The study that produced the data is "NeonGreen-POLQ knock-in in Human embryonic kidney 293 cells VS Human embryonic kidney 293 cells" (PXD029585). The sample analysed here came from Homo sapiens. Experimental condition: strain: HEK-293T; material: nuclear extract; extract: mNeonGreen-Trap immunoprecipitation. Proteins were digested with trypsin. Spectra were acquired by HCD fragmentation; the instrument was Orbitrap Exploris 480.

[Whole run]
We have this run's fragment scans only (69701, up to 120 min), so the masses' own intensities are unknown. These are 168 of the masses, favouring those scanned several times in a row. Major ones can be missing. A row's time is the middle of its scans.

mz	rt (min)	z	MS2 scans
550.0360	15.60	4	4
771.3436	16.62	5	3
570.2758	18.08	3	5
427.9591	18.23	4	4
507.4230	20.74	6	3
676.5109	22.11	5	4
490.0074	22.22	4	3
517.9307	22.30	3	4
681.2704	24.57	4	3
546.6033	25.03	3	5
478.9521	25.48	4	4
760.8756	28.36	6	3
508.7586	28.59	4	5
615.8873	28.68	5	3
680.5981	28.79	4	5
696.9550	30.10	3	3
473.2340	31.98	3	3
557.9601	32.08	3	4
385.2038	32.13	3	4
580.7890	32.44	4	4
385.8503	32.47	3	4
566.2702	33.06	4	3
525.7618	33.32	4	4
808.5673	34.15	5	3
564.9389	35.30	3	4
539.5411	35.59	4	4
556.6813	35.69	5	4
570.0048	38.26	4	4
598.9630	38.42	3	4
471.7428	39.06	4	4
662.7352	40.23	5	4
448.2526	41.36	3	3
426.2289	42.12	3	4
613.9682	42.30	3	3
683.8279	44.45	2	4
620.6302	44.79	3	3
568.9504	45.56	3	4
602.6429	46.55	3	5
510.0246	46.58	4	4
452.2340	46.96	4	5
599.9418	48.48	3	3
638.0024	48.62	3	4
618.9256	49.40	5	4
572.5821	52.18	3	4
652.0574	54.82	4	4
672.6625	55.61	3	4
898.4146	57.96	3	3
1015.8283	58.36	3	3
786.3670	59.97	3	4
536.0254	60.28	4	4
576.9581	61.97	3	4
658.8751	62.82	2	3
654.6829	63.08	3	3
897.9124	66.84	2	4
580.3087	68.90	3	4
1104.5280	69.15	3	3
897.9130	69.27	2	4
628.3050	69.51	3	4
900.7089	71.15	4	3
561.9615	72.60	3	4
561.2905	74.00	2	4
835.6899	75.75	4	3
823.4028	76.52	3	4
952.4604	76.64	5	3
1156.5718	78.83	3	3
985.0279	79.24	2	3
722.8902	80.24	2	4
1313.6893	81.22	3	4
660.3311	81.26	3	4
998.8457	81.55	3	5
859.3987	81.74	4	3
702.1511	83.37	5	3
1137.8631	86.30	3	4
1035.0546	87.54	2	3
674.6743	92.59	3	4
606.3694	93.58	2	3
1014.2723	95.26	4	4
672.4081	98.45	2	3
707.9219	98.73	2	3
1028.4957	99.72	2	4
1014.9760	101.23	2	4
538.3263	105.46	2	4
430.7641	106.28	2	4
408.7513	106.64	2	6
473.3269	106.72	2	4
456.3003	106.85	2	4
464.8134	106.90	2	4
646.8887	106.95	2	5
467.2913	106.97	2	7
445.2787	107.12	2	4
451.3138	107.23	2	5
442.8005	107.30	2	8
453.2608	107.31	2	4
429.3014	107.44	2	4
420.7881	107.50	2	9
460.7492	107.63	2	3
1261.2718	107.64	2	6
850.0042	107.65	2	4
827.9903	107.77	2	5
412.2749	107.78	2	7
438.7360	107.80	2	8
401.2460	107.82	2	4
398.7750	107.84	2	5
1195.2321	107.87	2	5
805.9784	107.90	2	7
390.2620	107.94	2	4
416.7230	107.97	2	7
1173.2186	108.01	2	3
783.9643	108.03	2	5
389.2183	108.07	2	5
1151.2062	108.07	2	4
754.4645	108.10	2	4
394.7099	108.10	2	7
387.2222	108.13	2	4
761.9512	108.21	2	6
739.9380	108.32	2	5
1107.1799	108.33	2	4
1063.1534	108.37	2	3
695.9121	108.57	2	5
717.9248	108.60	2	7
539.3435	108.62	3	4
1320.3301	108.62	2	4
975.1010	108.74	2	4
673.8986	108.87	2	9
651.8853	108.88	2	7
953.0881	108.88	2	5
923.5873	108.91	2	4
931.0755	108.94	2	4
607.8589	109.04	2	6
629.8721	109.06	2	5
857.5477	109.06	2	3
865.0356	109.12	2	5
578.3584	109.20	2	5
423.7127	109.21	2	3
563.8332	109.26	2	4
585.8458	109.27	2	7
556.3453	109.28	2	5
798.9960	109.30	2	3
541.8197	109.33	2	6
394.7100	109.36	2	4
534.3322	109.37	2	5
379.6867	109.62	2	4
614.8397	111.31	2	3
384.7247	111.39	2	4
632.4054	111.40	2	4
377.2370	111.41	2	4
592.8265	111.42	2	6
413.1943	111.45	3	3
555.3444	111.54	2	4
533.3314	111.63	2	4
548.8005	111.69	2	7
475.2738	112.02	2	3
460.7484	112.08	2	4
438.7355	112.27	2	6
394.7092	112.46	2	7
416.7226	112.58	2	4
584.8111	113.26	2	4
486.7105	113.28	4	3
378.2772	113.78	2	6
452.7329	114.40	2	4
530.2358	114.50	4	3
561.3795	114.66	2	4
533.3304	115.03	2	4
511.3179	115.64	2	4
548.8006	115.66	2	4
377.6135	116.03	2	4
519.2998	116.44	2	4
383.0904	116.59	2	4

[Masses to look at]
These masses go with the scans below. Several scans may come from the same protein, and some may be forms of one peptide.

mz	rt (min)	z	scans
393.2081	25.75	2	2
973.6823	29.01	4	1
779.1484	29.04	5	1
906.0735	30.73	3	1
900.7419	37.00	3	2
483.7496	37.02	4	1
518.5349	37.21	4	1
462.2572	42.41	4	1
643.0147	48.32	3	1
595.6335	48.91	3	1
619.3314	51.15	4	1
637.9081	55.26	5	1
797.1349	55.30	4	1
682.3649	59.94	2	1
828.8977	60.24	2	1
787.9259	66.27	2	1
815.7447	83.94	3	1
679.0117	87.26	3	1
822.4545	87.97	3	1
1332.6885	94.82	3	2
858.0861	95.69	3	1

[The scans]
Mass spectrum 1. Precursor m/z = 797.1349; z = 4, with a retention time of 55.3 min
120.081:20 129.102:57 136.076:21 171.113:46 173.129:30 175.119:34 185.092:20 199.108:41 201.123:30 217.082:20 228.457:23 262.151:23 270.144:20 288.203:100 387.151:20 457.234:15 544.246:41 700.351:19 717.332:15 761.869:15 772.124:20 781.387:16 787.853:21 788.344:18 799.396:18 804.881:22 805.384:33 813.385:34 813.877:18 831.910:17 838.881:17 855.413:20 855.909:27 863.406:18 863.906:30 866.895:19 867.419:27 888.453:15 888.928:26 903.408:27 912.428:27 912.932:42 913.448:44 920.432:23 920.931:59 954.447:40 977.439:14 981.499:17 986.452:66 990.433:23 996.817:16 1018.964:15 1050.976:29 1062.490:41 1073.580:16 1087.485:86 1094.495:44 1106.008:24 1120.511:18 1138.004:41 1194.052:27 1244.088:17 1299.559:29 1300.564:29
Peak labels: 175.119: y1, 288.203: y2, 717.332: y6, 903.408: y8, 990.433: y9, 1087.485: y10, 544.246: y10^2, 1299.559: y12, 866.895: y16^2, 1120.511: y20^2, 1194.052: y21^2, 199.108: b2, 700.351: b7, 171.113: a2, 387.151: int. PSSD, 120.081: immonium F, 136.076: immonium Y, 1300.564: y12 isotope
Top candidate: TPSSDVLVFDYTKHPAKPDPSGECNPDLR
Confidence: high

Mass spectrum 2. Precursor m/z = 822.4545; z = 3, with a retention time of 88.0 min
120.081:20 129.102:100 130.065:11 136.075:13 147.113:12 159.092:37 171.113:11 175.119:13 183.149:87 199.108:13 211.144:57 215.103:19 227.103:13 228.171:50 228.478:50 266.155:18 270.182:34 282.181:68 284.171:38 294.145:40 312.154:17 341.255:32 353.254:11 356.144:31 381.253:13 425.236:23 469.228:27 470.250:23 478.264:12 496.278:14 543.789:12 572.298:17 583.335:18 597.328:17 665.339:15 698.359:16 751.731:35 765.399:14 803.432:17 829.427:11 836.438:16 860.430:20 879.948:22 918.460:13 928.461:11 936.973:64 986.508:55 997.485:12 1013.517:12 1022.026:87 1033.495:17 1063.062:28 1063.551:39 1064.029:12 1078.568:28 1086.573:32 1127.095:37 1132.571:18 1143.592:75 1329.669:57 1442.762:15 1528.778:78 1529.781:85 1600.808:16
Peak labels: 175.119: y1, 918.460: y7, 1033.495: y8, 1132.571: y9, 1528.778: y12, 228.171: b2, 341.255: b3, 211.144: b2-NH3, 356.144: int. PEE, 469.228: int. IPEE, 597.328: int. PEELK, 159.092: immonium W, 1529.781: y12 isotope
Top candidate: VKIPEELKPWLVDDWDLITR
Confidence: moderate
Alternatives: VKIPEELKPWLVEDWDLVTR, very low
The evidence is split between these peptides.

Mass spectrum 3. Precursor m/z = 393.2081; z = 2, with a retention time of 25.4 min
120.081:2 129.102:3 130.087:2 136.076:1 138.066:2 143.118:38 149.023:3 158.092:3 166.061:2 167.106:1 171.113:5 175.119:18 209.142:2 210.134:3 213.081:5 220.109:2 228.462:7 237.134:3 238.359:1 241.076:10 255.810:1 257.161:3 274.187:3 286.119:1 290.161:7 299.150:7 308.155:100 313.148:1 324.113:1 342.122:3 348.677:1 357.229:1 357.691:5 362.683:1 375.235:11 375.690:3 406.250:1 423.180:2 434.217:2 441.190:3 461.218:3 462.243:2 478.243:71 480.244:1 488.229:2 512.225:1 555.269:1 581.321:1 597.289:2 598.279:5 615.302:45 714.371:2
Peak labels: 175.119: y1, 274.187: y2, 375.235: y3, 478.243: y4, 615.302: y5, 308.155: y5^2, 714.371: y6, 357.691: y6^2, 171.113: b2, 512.225: b5, 158.092: y1-NH3, 257.161: y2-NH3, 461.218: y4-NH3, 597.289: y5-H2O, 598.279: y5-NH3, 299.150: y5-H2O^2, 290.161: b3-H2O, 143.118: a2, 213.081: int. HC-CO, 237.134: int. VH, 241.076: int. HC, 324.113: int. HCT-H2O, 342.122: int. HCT, 441.190: int. VHCT
Top candidate: AVHCTVR
Confidence: very high

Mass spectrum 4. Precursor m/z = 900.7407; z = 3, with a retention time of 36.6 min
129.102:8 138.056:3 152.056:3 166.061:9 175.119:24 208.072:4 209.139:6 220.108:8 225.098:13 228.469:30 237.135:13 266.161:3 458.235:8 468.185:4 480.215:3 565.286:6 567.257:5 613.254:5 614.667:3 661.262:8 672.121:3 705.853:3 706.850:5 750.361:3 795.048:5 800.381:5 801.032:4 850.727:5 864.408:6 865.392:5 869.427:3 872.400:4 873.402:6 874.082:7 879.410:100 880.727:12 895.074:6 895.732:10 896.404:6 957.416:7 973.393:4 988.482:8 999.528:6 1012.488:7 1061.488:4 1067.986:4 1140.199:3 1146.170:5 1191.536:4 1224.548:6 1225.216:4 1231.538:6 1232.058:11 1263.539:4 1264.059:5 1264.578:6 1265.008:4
Peak labels: 175.119: y1, 458.235: y4, 565.286: y11^2, 706.850: y14^2, 750.361: y15^2, 872.400: y17^2, 1264.059: y24^2, 661.262: b5, 957.416: b8, 1263.539: b24^2, 879.410: precursor-CH4SO^3, 895.074: precursor-NH3^3
Top candidate: [Acetyl]-MESRDPAQPM[Oxidation]SPGEATQSGARPADR
Confidence: low
Alternatives: [Acetyl]-M[Oxidation]ESRDPAQPMSPGEATQSGARPADR, very low
Same sequence; the site is what is uncertain.

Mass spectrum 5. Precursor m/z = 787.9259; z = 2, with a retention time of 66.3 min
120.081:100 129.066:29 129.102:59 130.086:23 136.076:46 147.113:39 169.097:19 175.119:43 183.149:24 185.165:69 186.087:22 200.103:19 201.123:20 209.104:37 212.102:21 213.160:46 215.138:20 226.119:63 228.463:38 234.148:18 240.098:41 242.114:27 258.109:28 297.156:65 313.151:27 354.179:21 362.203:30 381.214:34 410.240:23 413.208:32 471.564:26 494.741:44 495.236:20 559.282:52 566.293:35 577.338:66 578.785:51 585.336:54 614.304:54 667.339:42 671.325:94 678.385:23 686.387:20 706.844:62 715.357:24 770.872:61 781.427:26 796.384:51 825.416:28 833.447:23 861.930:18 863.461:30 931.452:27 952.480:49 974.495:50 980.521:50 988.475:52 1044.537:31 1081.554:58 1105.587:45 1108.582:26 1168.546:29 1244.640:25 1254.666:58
Peak labels: 147.113: y1, 234.148: y2, 381.214: y3, 577.338: y5, 678.385: y6, 863.461: y8, 1105.587: y10, 213.160: b2, 129.102: y1-H2O, 130.086: y1-NH3, 974.495: y9-H2O, 185.165: a2, 120.081: immonium F
Top candidate: VLEQLT[Formyl]GQTPVFSK
Confidence: high

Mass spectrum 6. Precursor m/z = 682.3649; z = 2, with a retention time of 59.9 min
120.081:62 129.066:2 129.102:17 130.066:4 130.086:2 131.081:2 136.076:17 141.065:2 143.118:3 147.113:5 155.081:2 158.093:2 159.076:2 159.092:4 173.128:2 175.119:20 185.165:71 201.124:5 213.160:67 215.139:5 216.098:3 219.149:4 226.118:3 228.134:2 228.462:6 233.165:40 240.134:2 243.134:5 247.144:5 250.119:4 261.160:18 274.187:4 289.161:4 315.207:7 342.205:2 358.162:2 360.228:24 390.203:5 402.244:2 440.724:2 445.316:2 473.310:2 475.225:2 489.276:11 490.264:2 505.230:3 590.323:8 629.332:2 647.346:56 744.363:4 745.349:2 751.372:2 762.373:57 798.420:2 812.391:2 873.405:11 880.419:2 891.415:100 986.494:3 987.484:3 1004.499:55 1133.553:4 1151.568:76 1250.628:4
Peak labels: 175.119: y1, 274.187: y2, 402.244: y3, 489.276: y4, 590.323: y5, 647.346: y6, 762.373: y7, 891.415: y8, 1004.499: y9, 1151.568: y10, 1250.628: y11, 213.160: b2, 360.228: b3, 473.310: b4, 158.093: y1-NH3, 629.332: y6-H2O, 744.363: y7-H2O, 745.349: y7-NH3, 873.405: y8-H2O, 986.494: y9-H2O, 1133.553: y10-H2O, 185.165: a2, 445.316: a4, 131.081: int. GT-CO, 141.065: int. GT-H2O, 159.076: int. GT, 215.139: int. LE-CO, 216.098: int. SQ, 219.149: int. VF-CO, 228.134: int. QV, 233.165: int. FL-CO, 243.134: int. LE, 247.144: int. VF, 261.160: int. FL, 358.162: int. LED, 390.203: int. FLE, 505.230: int. FLED, 120.081: immonium F
Top candidate: LVFLEDGTSQVR
Confidence: very high

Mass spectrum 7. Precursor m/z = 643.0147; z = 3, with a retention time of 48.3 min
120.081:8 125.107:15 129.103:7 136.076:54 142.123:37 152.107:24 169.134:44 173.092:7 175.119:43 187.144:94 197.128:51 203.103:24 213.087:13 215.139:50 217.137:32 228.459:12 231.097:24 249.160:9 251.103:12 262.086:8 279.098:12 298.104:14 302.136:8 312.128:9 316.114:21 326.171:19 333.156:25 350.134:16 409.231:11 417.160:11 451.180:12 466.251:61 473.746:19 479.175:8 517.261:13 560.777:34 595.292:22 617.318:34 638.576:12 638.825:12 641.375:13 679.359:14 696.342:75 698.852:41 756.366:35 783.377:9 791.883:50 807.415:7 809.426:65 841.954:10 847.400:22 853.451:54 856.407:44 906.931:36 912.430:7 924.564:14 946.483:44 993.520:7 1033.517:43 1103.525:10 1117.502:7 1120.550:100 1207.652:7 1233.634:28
Peak labels: 679.359: y7, 807.415: y8, 993.520: y10, 1207.652: y12, 841.954: y16^2, 129.103: y1-H2O, 217.137: a2
Top candidate: IMPIQHTLSVQSASSTVK
Confidence: high
Probably co-isolated: LTEADYLSSHLTEGPHR (3+), giving 175.119: y1, 215.139: b2, 409.231: y3, 466.251: y4, 595.292: y5, 696.342: y6, 809.426: y7, 946.483: y8, 1033.517: y9, 1120.550: y10, 1233.634: y11

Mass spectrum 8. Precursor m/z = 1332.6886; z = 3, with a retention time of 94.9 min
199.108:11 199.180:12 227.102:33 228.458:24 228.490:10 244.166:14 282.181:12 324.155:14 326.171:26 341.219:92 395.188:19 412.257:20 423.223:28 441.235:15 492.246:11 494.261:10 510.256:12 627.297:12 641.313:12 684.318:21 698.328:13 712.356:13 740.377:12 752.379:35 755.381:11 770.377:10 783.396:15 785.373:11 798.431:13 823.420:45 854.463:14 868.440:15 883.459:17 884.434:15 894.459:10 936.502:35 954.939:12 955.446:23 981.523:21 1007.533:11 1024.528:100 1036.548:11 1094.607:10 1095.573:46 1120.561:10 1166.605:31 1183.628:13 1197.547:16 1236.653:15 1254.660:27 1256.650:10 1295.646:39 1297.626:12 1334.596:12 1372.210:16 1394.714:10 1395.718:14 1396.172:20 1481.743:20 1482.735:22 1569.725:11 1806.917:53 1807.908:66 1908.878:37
Peak labels: 244.166: y2, 341.219: y3, 412.257: y4, 798.431: y8, 1024.528: y10, 1095.573: y11, 1166.605: y12, 1295.646: y13, 1394.714: y14, 1481.743: y15, 1806.917: y18, 854.463: b9, 1183.628: b12, 1254.660: b13, 282.181: b3-H2O, 1236.653: b13-H2O, 324.155: int. PPE, 326.171: int. PEV, 423.223: int. PPEV, 510.256: int. PPEVS, 627.297: int. PEASLE, 641.313: int. PEVSVE, 1395.718: y14 isotope, 1482.735: y15 isotope, 1807.908: y18 isotope
Top candidate: VSIVASPEASLEAPPEVSLEALPEVSVEAAPEGSLEAPPK
Confidence: high

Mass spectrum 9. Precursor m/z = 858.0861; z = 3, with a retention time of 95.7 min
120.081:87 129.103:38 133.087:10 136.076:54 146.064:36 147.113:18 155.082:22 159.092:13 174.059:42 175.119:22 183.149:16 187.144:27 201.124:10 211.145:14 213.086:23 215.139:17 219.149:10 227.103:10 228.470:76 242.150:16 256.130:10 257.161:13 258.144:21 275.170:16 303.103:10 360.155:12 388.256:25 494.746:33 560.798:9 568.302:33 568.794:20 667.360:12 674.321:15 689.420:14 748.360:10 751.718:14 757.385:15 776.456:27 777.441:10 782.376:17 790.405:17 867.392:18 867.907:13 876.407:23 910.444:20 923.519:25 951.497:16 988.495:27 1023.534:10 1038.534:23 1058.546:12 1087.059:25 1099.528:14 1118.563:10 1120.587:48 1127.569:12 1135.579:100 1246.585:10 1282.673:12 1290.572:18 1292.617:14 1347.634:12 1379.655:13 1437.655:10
Peak labels: 147.113: y1, 275.170: y2, 388.256: y3, 689.420: y6, 776.456: y7, 923.519: y8, 1038.534: y9, 1135.579: y10, 568.302: y10^2, 1282.673: y11, 1058.546: y18^2, 1087.059: y19^2, 757.385: y20^3, 174.059: b1, 303.103: b2, 1290.572: b11, 1437.655: b12, 129.103: y1-H2O, 257.161: y2-H2O, 258.144: y2-NH3, 1118.563: y10-NH3, 146.064: a1, 155.082: int. PG, 187.144: int. TI-CO, 213.086: int. PD, 215.139: int. TI, 227.103: int. EP, 242.150: int. LQ, 256.130: int. PGT, 360.155: int. FPD, 120.081: immonium F
Top candidate: [Acetyl]-MEPGTNSFRVEFPDFSSTILQK
Confidence: very high

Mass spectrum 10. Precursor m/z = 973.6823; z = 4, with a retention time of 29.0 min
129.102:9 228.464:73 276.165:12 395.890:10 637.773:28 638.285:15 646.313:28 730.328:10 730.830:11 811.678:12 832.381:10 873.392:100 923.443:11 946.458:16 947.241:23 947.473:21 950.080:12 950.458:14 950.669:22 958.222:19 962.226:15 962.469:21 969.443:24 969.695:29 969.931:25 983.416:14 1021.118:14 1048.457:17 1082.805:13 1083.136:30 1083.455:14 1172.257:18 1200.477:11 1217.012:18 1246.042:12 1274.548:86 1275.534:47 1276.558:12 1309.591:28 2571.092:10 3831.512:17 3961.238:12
Peak labels: 276.165: y2, 646.313: y6, 832.381: y8, 1048.457: y10, 1274.548: y12, 637.773: y12^2, 730.328: y14^2, 1217.012: b22^2, 811.678: b22^3, 1309.591: b24^2, 873.392: b24^3, 1082.805: b30^3, 969.443: precursor-NH3^4, 730.830: y14^2 isotope, 969.695: precursor-NH3^4 isotope, 1083.136: b30^3 isotope
Top candidate: SEREGESEMEGGSEREGKPEIEGKPESEGEPGSETR
Confidence: low

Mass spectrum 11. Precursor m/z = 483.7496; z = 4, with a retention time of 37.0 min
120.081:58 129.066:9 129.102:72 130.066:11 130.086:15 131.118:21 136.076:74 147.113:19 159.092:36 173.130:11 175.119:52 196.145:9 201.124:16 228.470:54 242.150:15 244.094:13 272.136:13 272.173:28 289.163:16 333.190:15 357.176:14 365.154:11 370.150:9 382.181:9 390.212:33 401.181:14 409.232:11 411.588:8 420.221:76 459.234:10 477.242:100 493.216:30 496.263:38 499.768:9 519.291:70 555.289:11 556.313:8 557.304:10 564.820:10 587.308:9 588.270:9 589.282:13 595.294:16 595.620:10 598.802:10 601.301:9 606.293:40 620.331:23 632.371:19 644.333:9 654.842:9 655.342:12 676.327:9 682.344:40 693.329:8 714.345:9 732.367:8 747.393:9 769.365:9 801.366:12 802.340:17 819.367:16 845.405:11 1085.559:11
Peak labels: 175.119: y1, 289.163: y2, 390.212: y3, 477.242: y4, 606.293: y5, 693.329: y6, 242.150: b2, 357.176: b3, 556.313: b9^2, 620.331: b10^2, 272.136: y2-NH3, 459.234: y4-H2O, 588.270: y5-H2O, 601.301: y10-H2O^2, 654.842: b11-H2O^2, 655.342: b11-NH3^2
Top candidate: LQDLKDRLEQSESTNR
Confidence: very high
Probably co-isolated: QKEGNFDIVSGTR (3+), giving 333.190: y3, 420.221: y4, 519.291: y5, 632.371: y6, 819.367: b7

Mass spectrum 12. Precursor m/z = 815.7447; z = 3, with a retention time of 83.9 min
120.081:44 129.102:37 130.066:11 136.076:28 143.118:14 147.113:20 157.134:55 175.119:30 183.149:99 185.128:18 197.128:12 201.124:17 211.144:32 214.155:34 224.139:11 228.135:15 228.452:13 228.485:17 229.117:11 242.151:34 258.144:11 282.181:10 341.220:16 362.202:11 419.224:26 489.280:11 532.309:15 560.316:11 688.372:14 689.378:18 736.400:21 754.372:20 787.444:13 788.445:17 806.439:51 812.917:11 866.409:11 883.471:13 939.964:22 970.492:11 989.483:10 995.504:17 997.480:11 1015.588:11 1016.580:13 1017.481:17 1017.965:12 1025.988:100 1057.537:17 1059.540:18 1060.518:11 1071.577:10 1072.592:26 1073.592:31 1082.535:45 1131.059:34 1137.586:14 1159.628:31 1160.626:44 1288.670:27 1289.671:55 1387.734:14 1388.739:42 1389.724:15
Peak labels: 147.113: y1, 362.202: y3, 419.224: y4, 532.309: y5, 736.400: y7, 883.471: y8, 970.492: y9, 1057.537: y10, 866.409: y15^2, 939.964: y16^2, 997.480: y17^2, 1025.988: y18^2, 1082.535: y19^2, 1131.059: y20^2, 754.372: y20^3, 185.128: b2, 282.181: b3, 129.102: y1-H2O, 258.144: y2-NH3, 1017.481: y18-NH3^2, 157.134: a2, 120.081: immonium F
Top candidate: ALPLGDFDRFQQSSFGFLGSQK
Confidence: very high

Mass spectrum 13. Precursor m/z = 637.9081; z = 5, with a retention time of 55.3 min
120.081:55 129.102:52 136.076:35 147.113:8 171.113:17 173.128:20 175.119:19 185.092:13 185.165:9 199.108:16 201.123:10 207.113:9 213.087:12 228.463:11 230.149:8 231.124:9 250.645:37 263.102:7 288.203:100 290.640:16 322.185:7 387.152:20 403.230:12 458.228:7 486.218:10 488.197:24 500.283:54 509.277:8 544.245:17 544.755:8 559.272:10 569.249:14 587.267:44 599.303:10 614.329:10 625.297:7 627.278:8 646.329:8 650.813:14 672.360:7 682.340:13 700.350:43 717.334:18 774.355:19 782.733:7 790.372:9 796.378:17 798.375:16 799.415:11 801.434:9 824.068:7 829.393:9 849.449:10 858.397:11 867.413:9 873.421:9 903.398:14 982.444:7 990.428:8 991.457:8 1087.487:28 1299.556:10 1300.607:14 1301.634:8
The same neutral mass as scan 1, at another charge and at about the same time. The peaks in common include that scan's y1, y2, y6, y8, y9, y10, y10^2 and y12.
Peak labels: 175.119: y1, 288.203: y2, 403.230: y3, 500.283: y4, 250.645: y4^2, 614.329: y5, 717.334: y6, 903.398: y8, 990.428: y9, 1087.487: y10, 544.245: y10^2, 1299.556: y12, 798.375: y15^2, 796.378: y21^3, 829.393: y22^3, 199.108: b2, 488.197: b5, 587.267: b6, 700.350: b7, 799.415: b8, 858.397: y16-NH3^2, 569.249: b6-H2O, 682.340: b7-H2O, 171.113: a2, 559.272: a6, 672.360: a7, 185.092: int. PS, 213.087: int. PD, 230.149: int. TK, 263.102: int. FD, 387.152: int. PSSD, 486.218: int. PSSDV, 599.303: int. PSSDVL, 120.081: immonium F, 136.076: immonium Y
Top candidate: TPSSDVLVFDYTKHPAKPDPSGECNPDLR
Confidence: very high

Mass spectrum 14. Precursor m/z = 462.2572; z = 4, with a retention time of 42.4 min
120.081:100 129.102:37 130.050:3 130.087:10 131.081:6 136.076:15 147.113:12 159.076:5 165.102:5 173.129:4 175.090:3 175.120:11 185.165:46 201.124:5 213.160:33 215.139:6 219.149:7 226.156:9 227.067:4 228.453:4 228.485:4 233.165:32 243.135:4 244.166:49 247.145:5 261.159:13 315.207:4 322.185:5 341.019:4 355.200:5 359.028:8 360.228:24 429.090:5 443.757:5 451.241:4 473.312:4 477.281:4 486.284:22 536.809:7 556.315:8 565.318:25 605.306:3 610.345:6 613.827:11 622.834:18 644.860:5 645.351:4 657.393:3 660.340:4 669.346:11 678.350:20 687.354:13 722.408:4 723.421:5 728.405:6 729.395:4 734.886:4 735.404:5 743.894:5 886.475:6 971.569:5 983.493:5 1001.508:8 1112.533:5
Relative to scan 6, the neutral mass is about 482.28 Da heavier. Recurring here: that scan's b2, b3 and b4. Shifted by that mass: scan 6's y4 to 971.569 (y8 here).
Peak labels: 147.113: y1, 244.166: y2, 971.569: y8, 486.284: y8^2, 536.809: y9^2, 565.318: y10^2, 622.834: y11^2, 687.354: y12^2, 743.894: y13^2, 213.160: b2, 360.228: b3, 473.312: b4, 129.102: y1-H2O, 130.087: y1-NH3, 226.156: y2-H2O, 355.200: y3-H2O, 477.281: y8-H2O^2, 556.315: y10-H2O^2, 613.827: y11-H2O^2, 678.350: y12-H2O^2, 734.886: y13-H2O^2, 728.405: b13-H2O^2, 185.165: a2, 131.081: int. GT-CO, 159.076: int. GT, 215.139: int. LE-CO, 219.149: int. VF-CO, 233.165: int. FL-CO, 243.135: int. LE, 247.145: int. VF, 261.159: int. FL, 120.081: immonium F
Top candidate: LVFLEDGTSQVRKEPK
Confidence: very high

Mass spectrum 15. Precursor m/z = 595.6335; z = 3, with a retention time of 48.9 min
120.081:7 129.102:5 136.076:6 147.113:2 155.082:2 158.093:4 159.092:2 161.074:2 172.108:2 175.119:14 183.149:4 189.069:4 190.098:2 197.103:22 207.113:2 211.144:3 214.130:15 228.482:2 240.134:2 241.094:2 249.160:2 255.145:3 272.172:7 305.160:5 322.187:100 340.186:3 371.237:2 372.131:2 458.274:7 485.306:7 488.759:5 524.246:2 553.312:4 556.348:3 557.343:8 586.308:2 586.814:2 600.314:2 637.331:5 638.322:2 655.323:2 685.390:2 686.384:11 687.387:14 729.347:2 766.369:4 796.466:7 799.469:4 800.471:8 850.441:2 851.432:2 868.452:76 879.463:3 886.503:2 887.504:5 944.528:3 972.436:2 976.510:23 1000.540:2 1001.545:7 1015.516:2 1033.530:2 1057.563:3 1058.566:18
Peak labels: 147.113: y1, 485.306: y4, 556.348: y5, 685.390: y6, 600.314: b5, 972.436: b8, 129.102: y1-H2O, 159.092: immonium W
Top candidate: KGWLDQEDQEAPLQK
Confidence: high
Probably co-isolated: MGGGSIEVSVPR (2+), giving 175.119: y1, 189.069: b2, 272.172: y2, 458.274: y4, 557.343: y5, 686.384: y6, 799.469: y7, 886.503: y8, 1000.540: y10, 1057.563: y11

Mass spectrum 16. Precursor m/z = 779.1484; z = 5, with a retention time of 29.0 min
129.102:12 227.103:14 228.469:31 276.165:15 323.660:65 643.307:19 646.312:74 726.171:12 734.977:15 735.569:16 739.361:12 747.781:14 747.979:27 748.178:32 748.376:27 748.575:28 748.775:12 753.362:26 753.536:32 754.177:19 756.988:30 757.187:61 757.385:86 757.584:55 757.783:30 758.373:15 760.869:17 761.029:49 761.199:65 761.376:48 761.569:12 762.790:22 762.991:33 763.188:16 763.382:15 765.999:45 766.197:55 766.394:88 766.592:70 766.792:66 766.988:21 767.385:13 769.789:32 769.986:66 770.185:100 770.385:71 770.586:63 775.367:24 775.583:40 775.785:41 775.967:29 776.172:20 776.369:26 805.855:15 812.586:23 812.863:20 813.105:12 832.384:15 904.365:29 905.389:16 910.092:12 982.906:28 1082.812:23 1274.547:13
Peak labels: 276.165: y2, 646.312: y6, 323.660: y6^2, 775.367: y7, 832.384: y8, 1274.547: y12, 643.307: y18^3, 910.092: y26^3, 904.365: b8, 747.781: b14^2, 982.906: b18^2, 1082.812: b30^3
Top candidate: SEREGESEMEGGSEREGKPEIEGKPESEGEPGSETR
Confidence: high

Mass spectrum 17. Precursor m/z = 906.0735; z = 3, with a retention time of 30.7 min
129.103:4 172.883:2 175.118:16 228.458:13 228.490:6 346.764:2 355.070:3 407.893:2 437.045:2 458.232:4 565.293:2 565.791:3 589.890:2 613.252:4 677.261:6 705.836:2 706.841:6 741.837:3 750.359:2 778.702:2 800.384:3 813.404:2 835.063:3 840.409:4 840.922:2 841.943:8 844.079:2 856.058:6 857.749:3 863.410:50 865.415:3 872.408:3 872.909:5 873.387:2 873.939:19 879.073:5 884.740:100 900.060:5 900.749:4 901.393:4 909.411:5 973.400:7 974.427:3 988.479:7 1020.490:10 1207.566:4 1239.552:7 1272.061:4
Peak labels: 175.118: y1, 458.232: y4, 565.293: y11^2, 706.841: y14^2, 750.359: y15^2, 872.408: y17^2, 1020.490: y20^2, 677.261: b5, 973.400: b8, 741.837: y15-NH3^2, 840.409: y17-CH4SO^2, 863.410: y17-H2O^2, 988.479: y20-CH4SO^2, 613.252: b5-CH4SO, 884.740: precursor-CH4SO^3, 900.060: precursor-H2O^3, 872.909: y17^2 isotope
Top candidate: [Acetyl]-M[Oxidation]ESRDPAQPM[Oxidation]SPGEATQSGARPADR
Confidence: high

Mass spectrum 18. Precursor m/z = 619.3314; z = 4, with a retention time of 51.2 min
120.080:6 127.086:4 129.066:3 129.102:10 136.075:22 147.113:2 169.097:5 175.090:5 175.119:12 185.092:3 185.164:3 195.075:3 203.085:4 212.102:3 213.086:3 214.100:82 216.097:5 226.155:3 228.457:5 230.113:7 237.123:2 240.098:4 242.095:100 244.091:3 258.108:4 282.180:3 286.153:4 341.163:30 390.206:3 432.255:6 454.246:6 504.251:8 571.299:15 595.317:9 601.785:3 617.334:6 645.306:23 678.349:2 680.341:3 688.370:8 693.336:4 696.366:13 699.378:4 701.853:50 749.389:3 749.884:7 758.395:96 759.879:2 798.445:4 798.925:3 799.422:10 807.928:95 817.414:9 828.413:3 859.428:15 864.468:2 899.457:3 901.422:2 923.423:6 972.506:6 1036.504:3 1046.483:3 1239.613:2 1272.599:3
Peak labels: 175.119: y1, 432.255: y4, 595.317: y5, 696.366: y6, 859.428: y7, 972.506: y8, 258.108: b2, 678.349: y6-H2O, 240.098: b2-H2O, 230.113: a2, 136.075: immonium Y
Top candidate: QEPSPKPNNKTPAILYTYSGLR
Confidence: high

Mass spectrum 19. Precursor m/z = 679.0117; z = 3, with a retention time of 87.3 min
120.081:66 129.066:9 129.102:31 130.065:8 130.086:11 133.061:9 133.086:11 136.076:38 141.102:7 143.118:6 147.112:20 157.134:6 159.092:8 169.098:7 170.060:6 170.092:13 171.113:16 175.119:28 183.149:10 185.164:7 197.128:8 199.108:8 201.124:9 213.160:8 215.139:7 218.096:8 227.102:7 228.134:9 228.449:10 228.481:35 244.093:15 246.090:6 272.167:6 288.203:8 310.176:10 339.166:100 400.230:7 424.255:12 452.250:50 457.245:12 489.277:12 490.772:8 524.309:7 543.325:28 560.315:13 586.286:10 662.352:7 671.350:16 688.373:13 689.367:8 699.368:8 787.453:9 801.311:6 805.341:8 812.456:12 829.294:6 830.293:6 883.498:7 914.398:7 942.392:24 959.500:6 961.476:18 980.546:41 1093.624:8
Peak labels: 147.112: y1, 310.176: y2, 457.245: y3, 586.286: y4, 699.368: y5, 812.456: y6, 883.498: y7, 980.546: y8, 490.772: y8^2, 1093.624: y9, 961.476: y16^2, 171.113: b2, 805.341: b7, 942.392: b8, 129.102: y1-H2O, 130.086: y1-NH3, 143.118: a2, 914.398: a8, 524.309: int. PALLE, 120.081: immonium F, 136.076: immonium Y
Top candidate: IGDQEFDHLPALLEFYK
Confidence: very high

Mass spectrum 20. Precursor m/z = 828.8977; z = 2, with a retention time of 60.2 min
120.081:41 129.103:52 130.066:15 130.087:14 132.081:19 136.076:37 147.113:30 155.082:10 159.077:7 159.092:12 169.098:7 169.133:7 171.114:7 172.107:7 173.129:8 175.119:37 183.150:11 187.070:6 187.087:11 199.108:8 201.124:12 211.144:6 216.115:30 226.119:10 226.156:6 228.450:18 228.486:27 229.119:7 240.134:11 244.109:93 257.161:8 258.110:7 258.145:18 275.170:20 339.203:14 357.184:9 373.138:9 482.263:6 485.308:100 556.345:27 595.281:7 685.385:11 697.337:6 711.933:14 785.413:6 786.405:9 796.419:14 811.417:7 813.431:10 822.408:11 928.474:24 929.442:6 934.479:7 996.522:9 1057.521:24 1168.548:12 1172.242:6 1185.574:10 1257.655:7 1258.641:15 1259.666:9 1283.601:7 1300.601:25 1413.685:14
Compared with scan 15, this peptide measures about 128.10 Da lighter. Recurring here: that scan's y1, y4, y5 and y6.
Peak labels: 147.113: y1, 275.170: y2, 485.308: y4, 556.345: y5, 685.385: y6, 928.474: y8, 1057.521: y9, 1185.574: y10, 1300.601: y11, 1413.685: y12, 244.109: b2, 129.103: y1-H2O, 130.087: y1-NH3, 257.161: y2-H2O, 258.145: y2-NH3, 796.419: y7-NH3, 1168.548: y10-NH3, 216.115: a2, 169.098: int. AP, 183.150: int. PL-CO, 201.124: int. LD-CO, 211.144: int. PL, 229.119: int. LD, 258.110: int. QE, 339.203: int. PLQ, 373.138: int. DQE, 159.092: immonium W
Top candidate: GWLDQEDQEAPLQK
Confidence: very high

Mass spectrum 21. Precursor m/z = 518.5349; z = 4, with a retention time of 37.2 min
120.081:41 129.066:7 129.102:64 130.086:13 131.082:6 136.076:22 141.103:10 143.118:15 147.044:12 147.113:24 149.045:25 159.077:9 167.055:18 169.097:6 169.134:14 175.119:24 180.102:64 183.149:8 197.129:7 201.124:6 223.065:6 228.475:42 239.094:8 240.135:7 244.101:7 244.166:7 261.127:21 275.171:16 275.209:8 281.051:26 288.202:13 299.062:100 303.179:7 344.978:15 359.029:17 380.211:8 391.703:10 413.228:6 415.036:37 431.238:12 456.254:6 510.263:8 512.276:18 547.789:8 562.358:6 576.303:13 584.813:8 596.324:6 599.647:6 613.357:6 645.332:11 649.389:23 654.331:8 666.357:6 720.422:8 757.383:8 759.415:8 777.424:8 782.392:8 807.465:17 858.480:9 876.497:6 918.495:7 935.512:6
Peak labels: 147.113: y1, 275.209: y2, 562.358: y5, 649.389: y6, 720.422: y7, 807.465: y8, 935.512: y9, 261.127: b2, 129.102: y1-H2O, 130.086: y1-NH3, 918.495: y9-NH3, 197.129: b2-CH4SO, 510.263: b9-H2O^2
Top candidate: IM[Oxidation]PIQHTLSVQSASSTVKK
Confidence: high

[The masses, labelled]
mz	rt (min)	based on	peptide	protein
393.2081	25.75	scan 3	AVHCTVR	RPL11
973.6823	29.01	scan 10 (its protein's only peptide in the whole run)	SEREGESEMEGGSEREGKPEIEGKPESEGEPGSETR (uncertain)	TCEAL4, if the peptide is right (rests on one peptide)
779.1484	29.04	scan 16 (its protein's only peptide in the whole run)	SEREGESEMEGGSEREGKPEIEGKPESEGEPGSETR	TCEAL4 (rests on one peptide)
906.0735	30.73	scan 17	[Acetyl]-M[Oxidation]ESRDPAQPM[Oxidation]SPGEATQSGARPADR	MYBBP1A
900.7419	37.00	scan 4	[Acetyl]-MESRDPAQPM[Oxidation]SPGEATQSGARPADR (site uncertain)	MYBBP1A
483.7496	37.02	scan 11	LQDLKDRLEQSESTNR	ODF2
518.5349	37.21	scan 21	IM[Oxidation]PIQHTLSVQSASSTVKK	MAP7D3
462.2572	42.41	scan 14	LVFLEDGTSQVRKEPK	MAP7D3
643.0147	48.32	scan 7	IMPIQHTLSVQSASSTVK	MAP7D3
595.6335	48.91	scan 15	KGWLDQEDQEAPLQK	MAP7D3
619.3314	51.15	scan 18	QEPSPKPNNKTPAILYTYSGLR	CPSF7
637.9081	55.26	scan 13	TPSSDVLVFDYTKHPAKPDPSGECNPDLR	RBBP7
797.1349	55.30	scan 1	TPSSDVLVFDYTKHPAKPDPSGECNPDLR	RBBP7
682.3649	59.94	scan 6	LVFLEDGTSQVR	MAP7D3
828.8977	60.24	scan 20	GWLDQEDQEAPLQK	MAP7D3
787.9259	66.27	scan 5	VLEQLT[Formyl]GQTPVFSK	RPL11
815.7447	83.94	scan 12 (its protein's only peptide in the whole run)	ALPLGDFDRFQQSSFGFLGSQK	STOML1 (rests on one peptide)
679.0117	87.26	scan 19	IGDQEFDHLPALLEFYK	CRKL
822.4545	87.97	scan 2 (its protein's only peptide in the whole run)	VKIPEELKPWLVDDWDLITR (uncertain)	MORF4L1, if the peptide is right (rests on one peptide)
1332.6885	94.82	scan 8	VSIVASPEASLEAPPEVSLEALPEVSVEAAPEGSLEAPPK	MAP7D3
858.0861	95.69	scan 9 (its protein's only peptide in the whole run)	[Acetyl]-MEPGTNSFRVEFPDFSSTILQK	ZBTB43 (rests on one peptide)

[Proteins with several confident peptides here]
- Scans 3 and 5: 2 peptides of Large ribosomal subunit protein uL5 (RPL11, P62913). These scans cover residues 39-52 and 69-75 of its 178 residues.
- Scans 6, 7, 8, 14, 15, 20 and 21: 7 peptides of MAP7 domain-containing protein 3 (MAP7D3, Q8IWC1). These scans cover residues 380-419, 542-560, 665-679 and 788-803 of its 876 residues.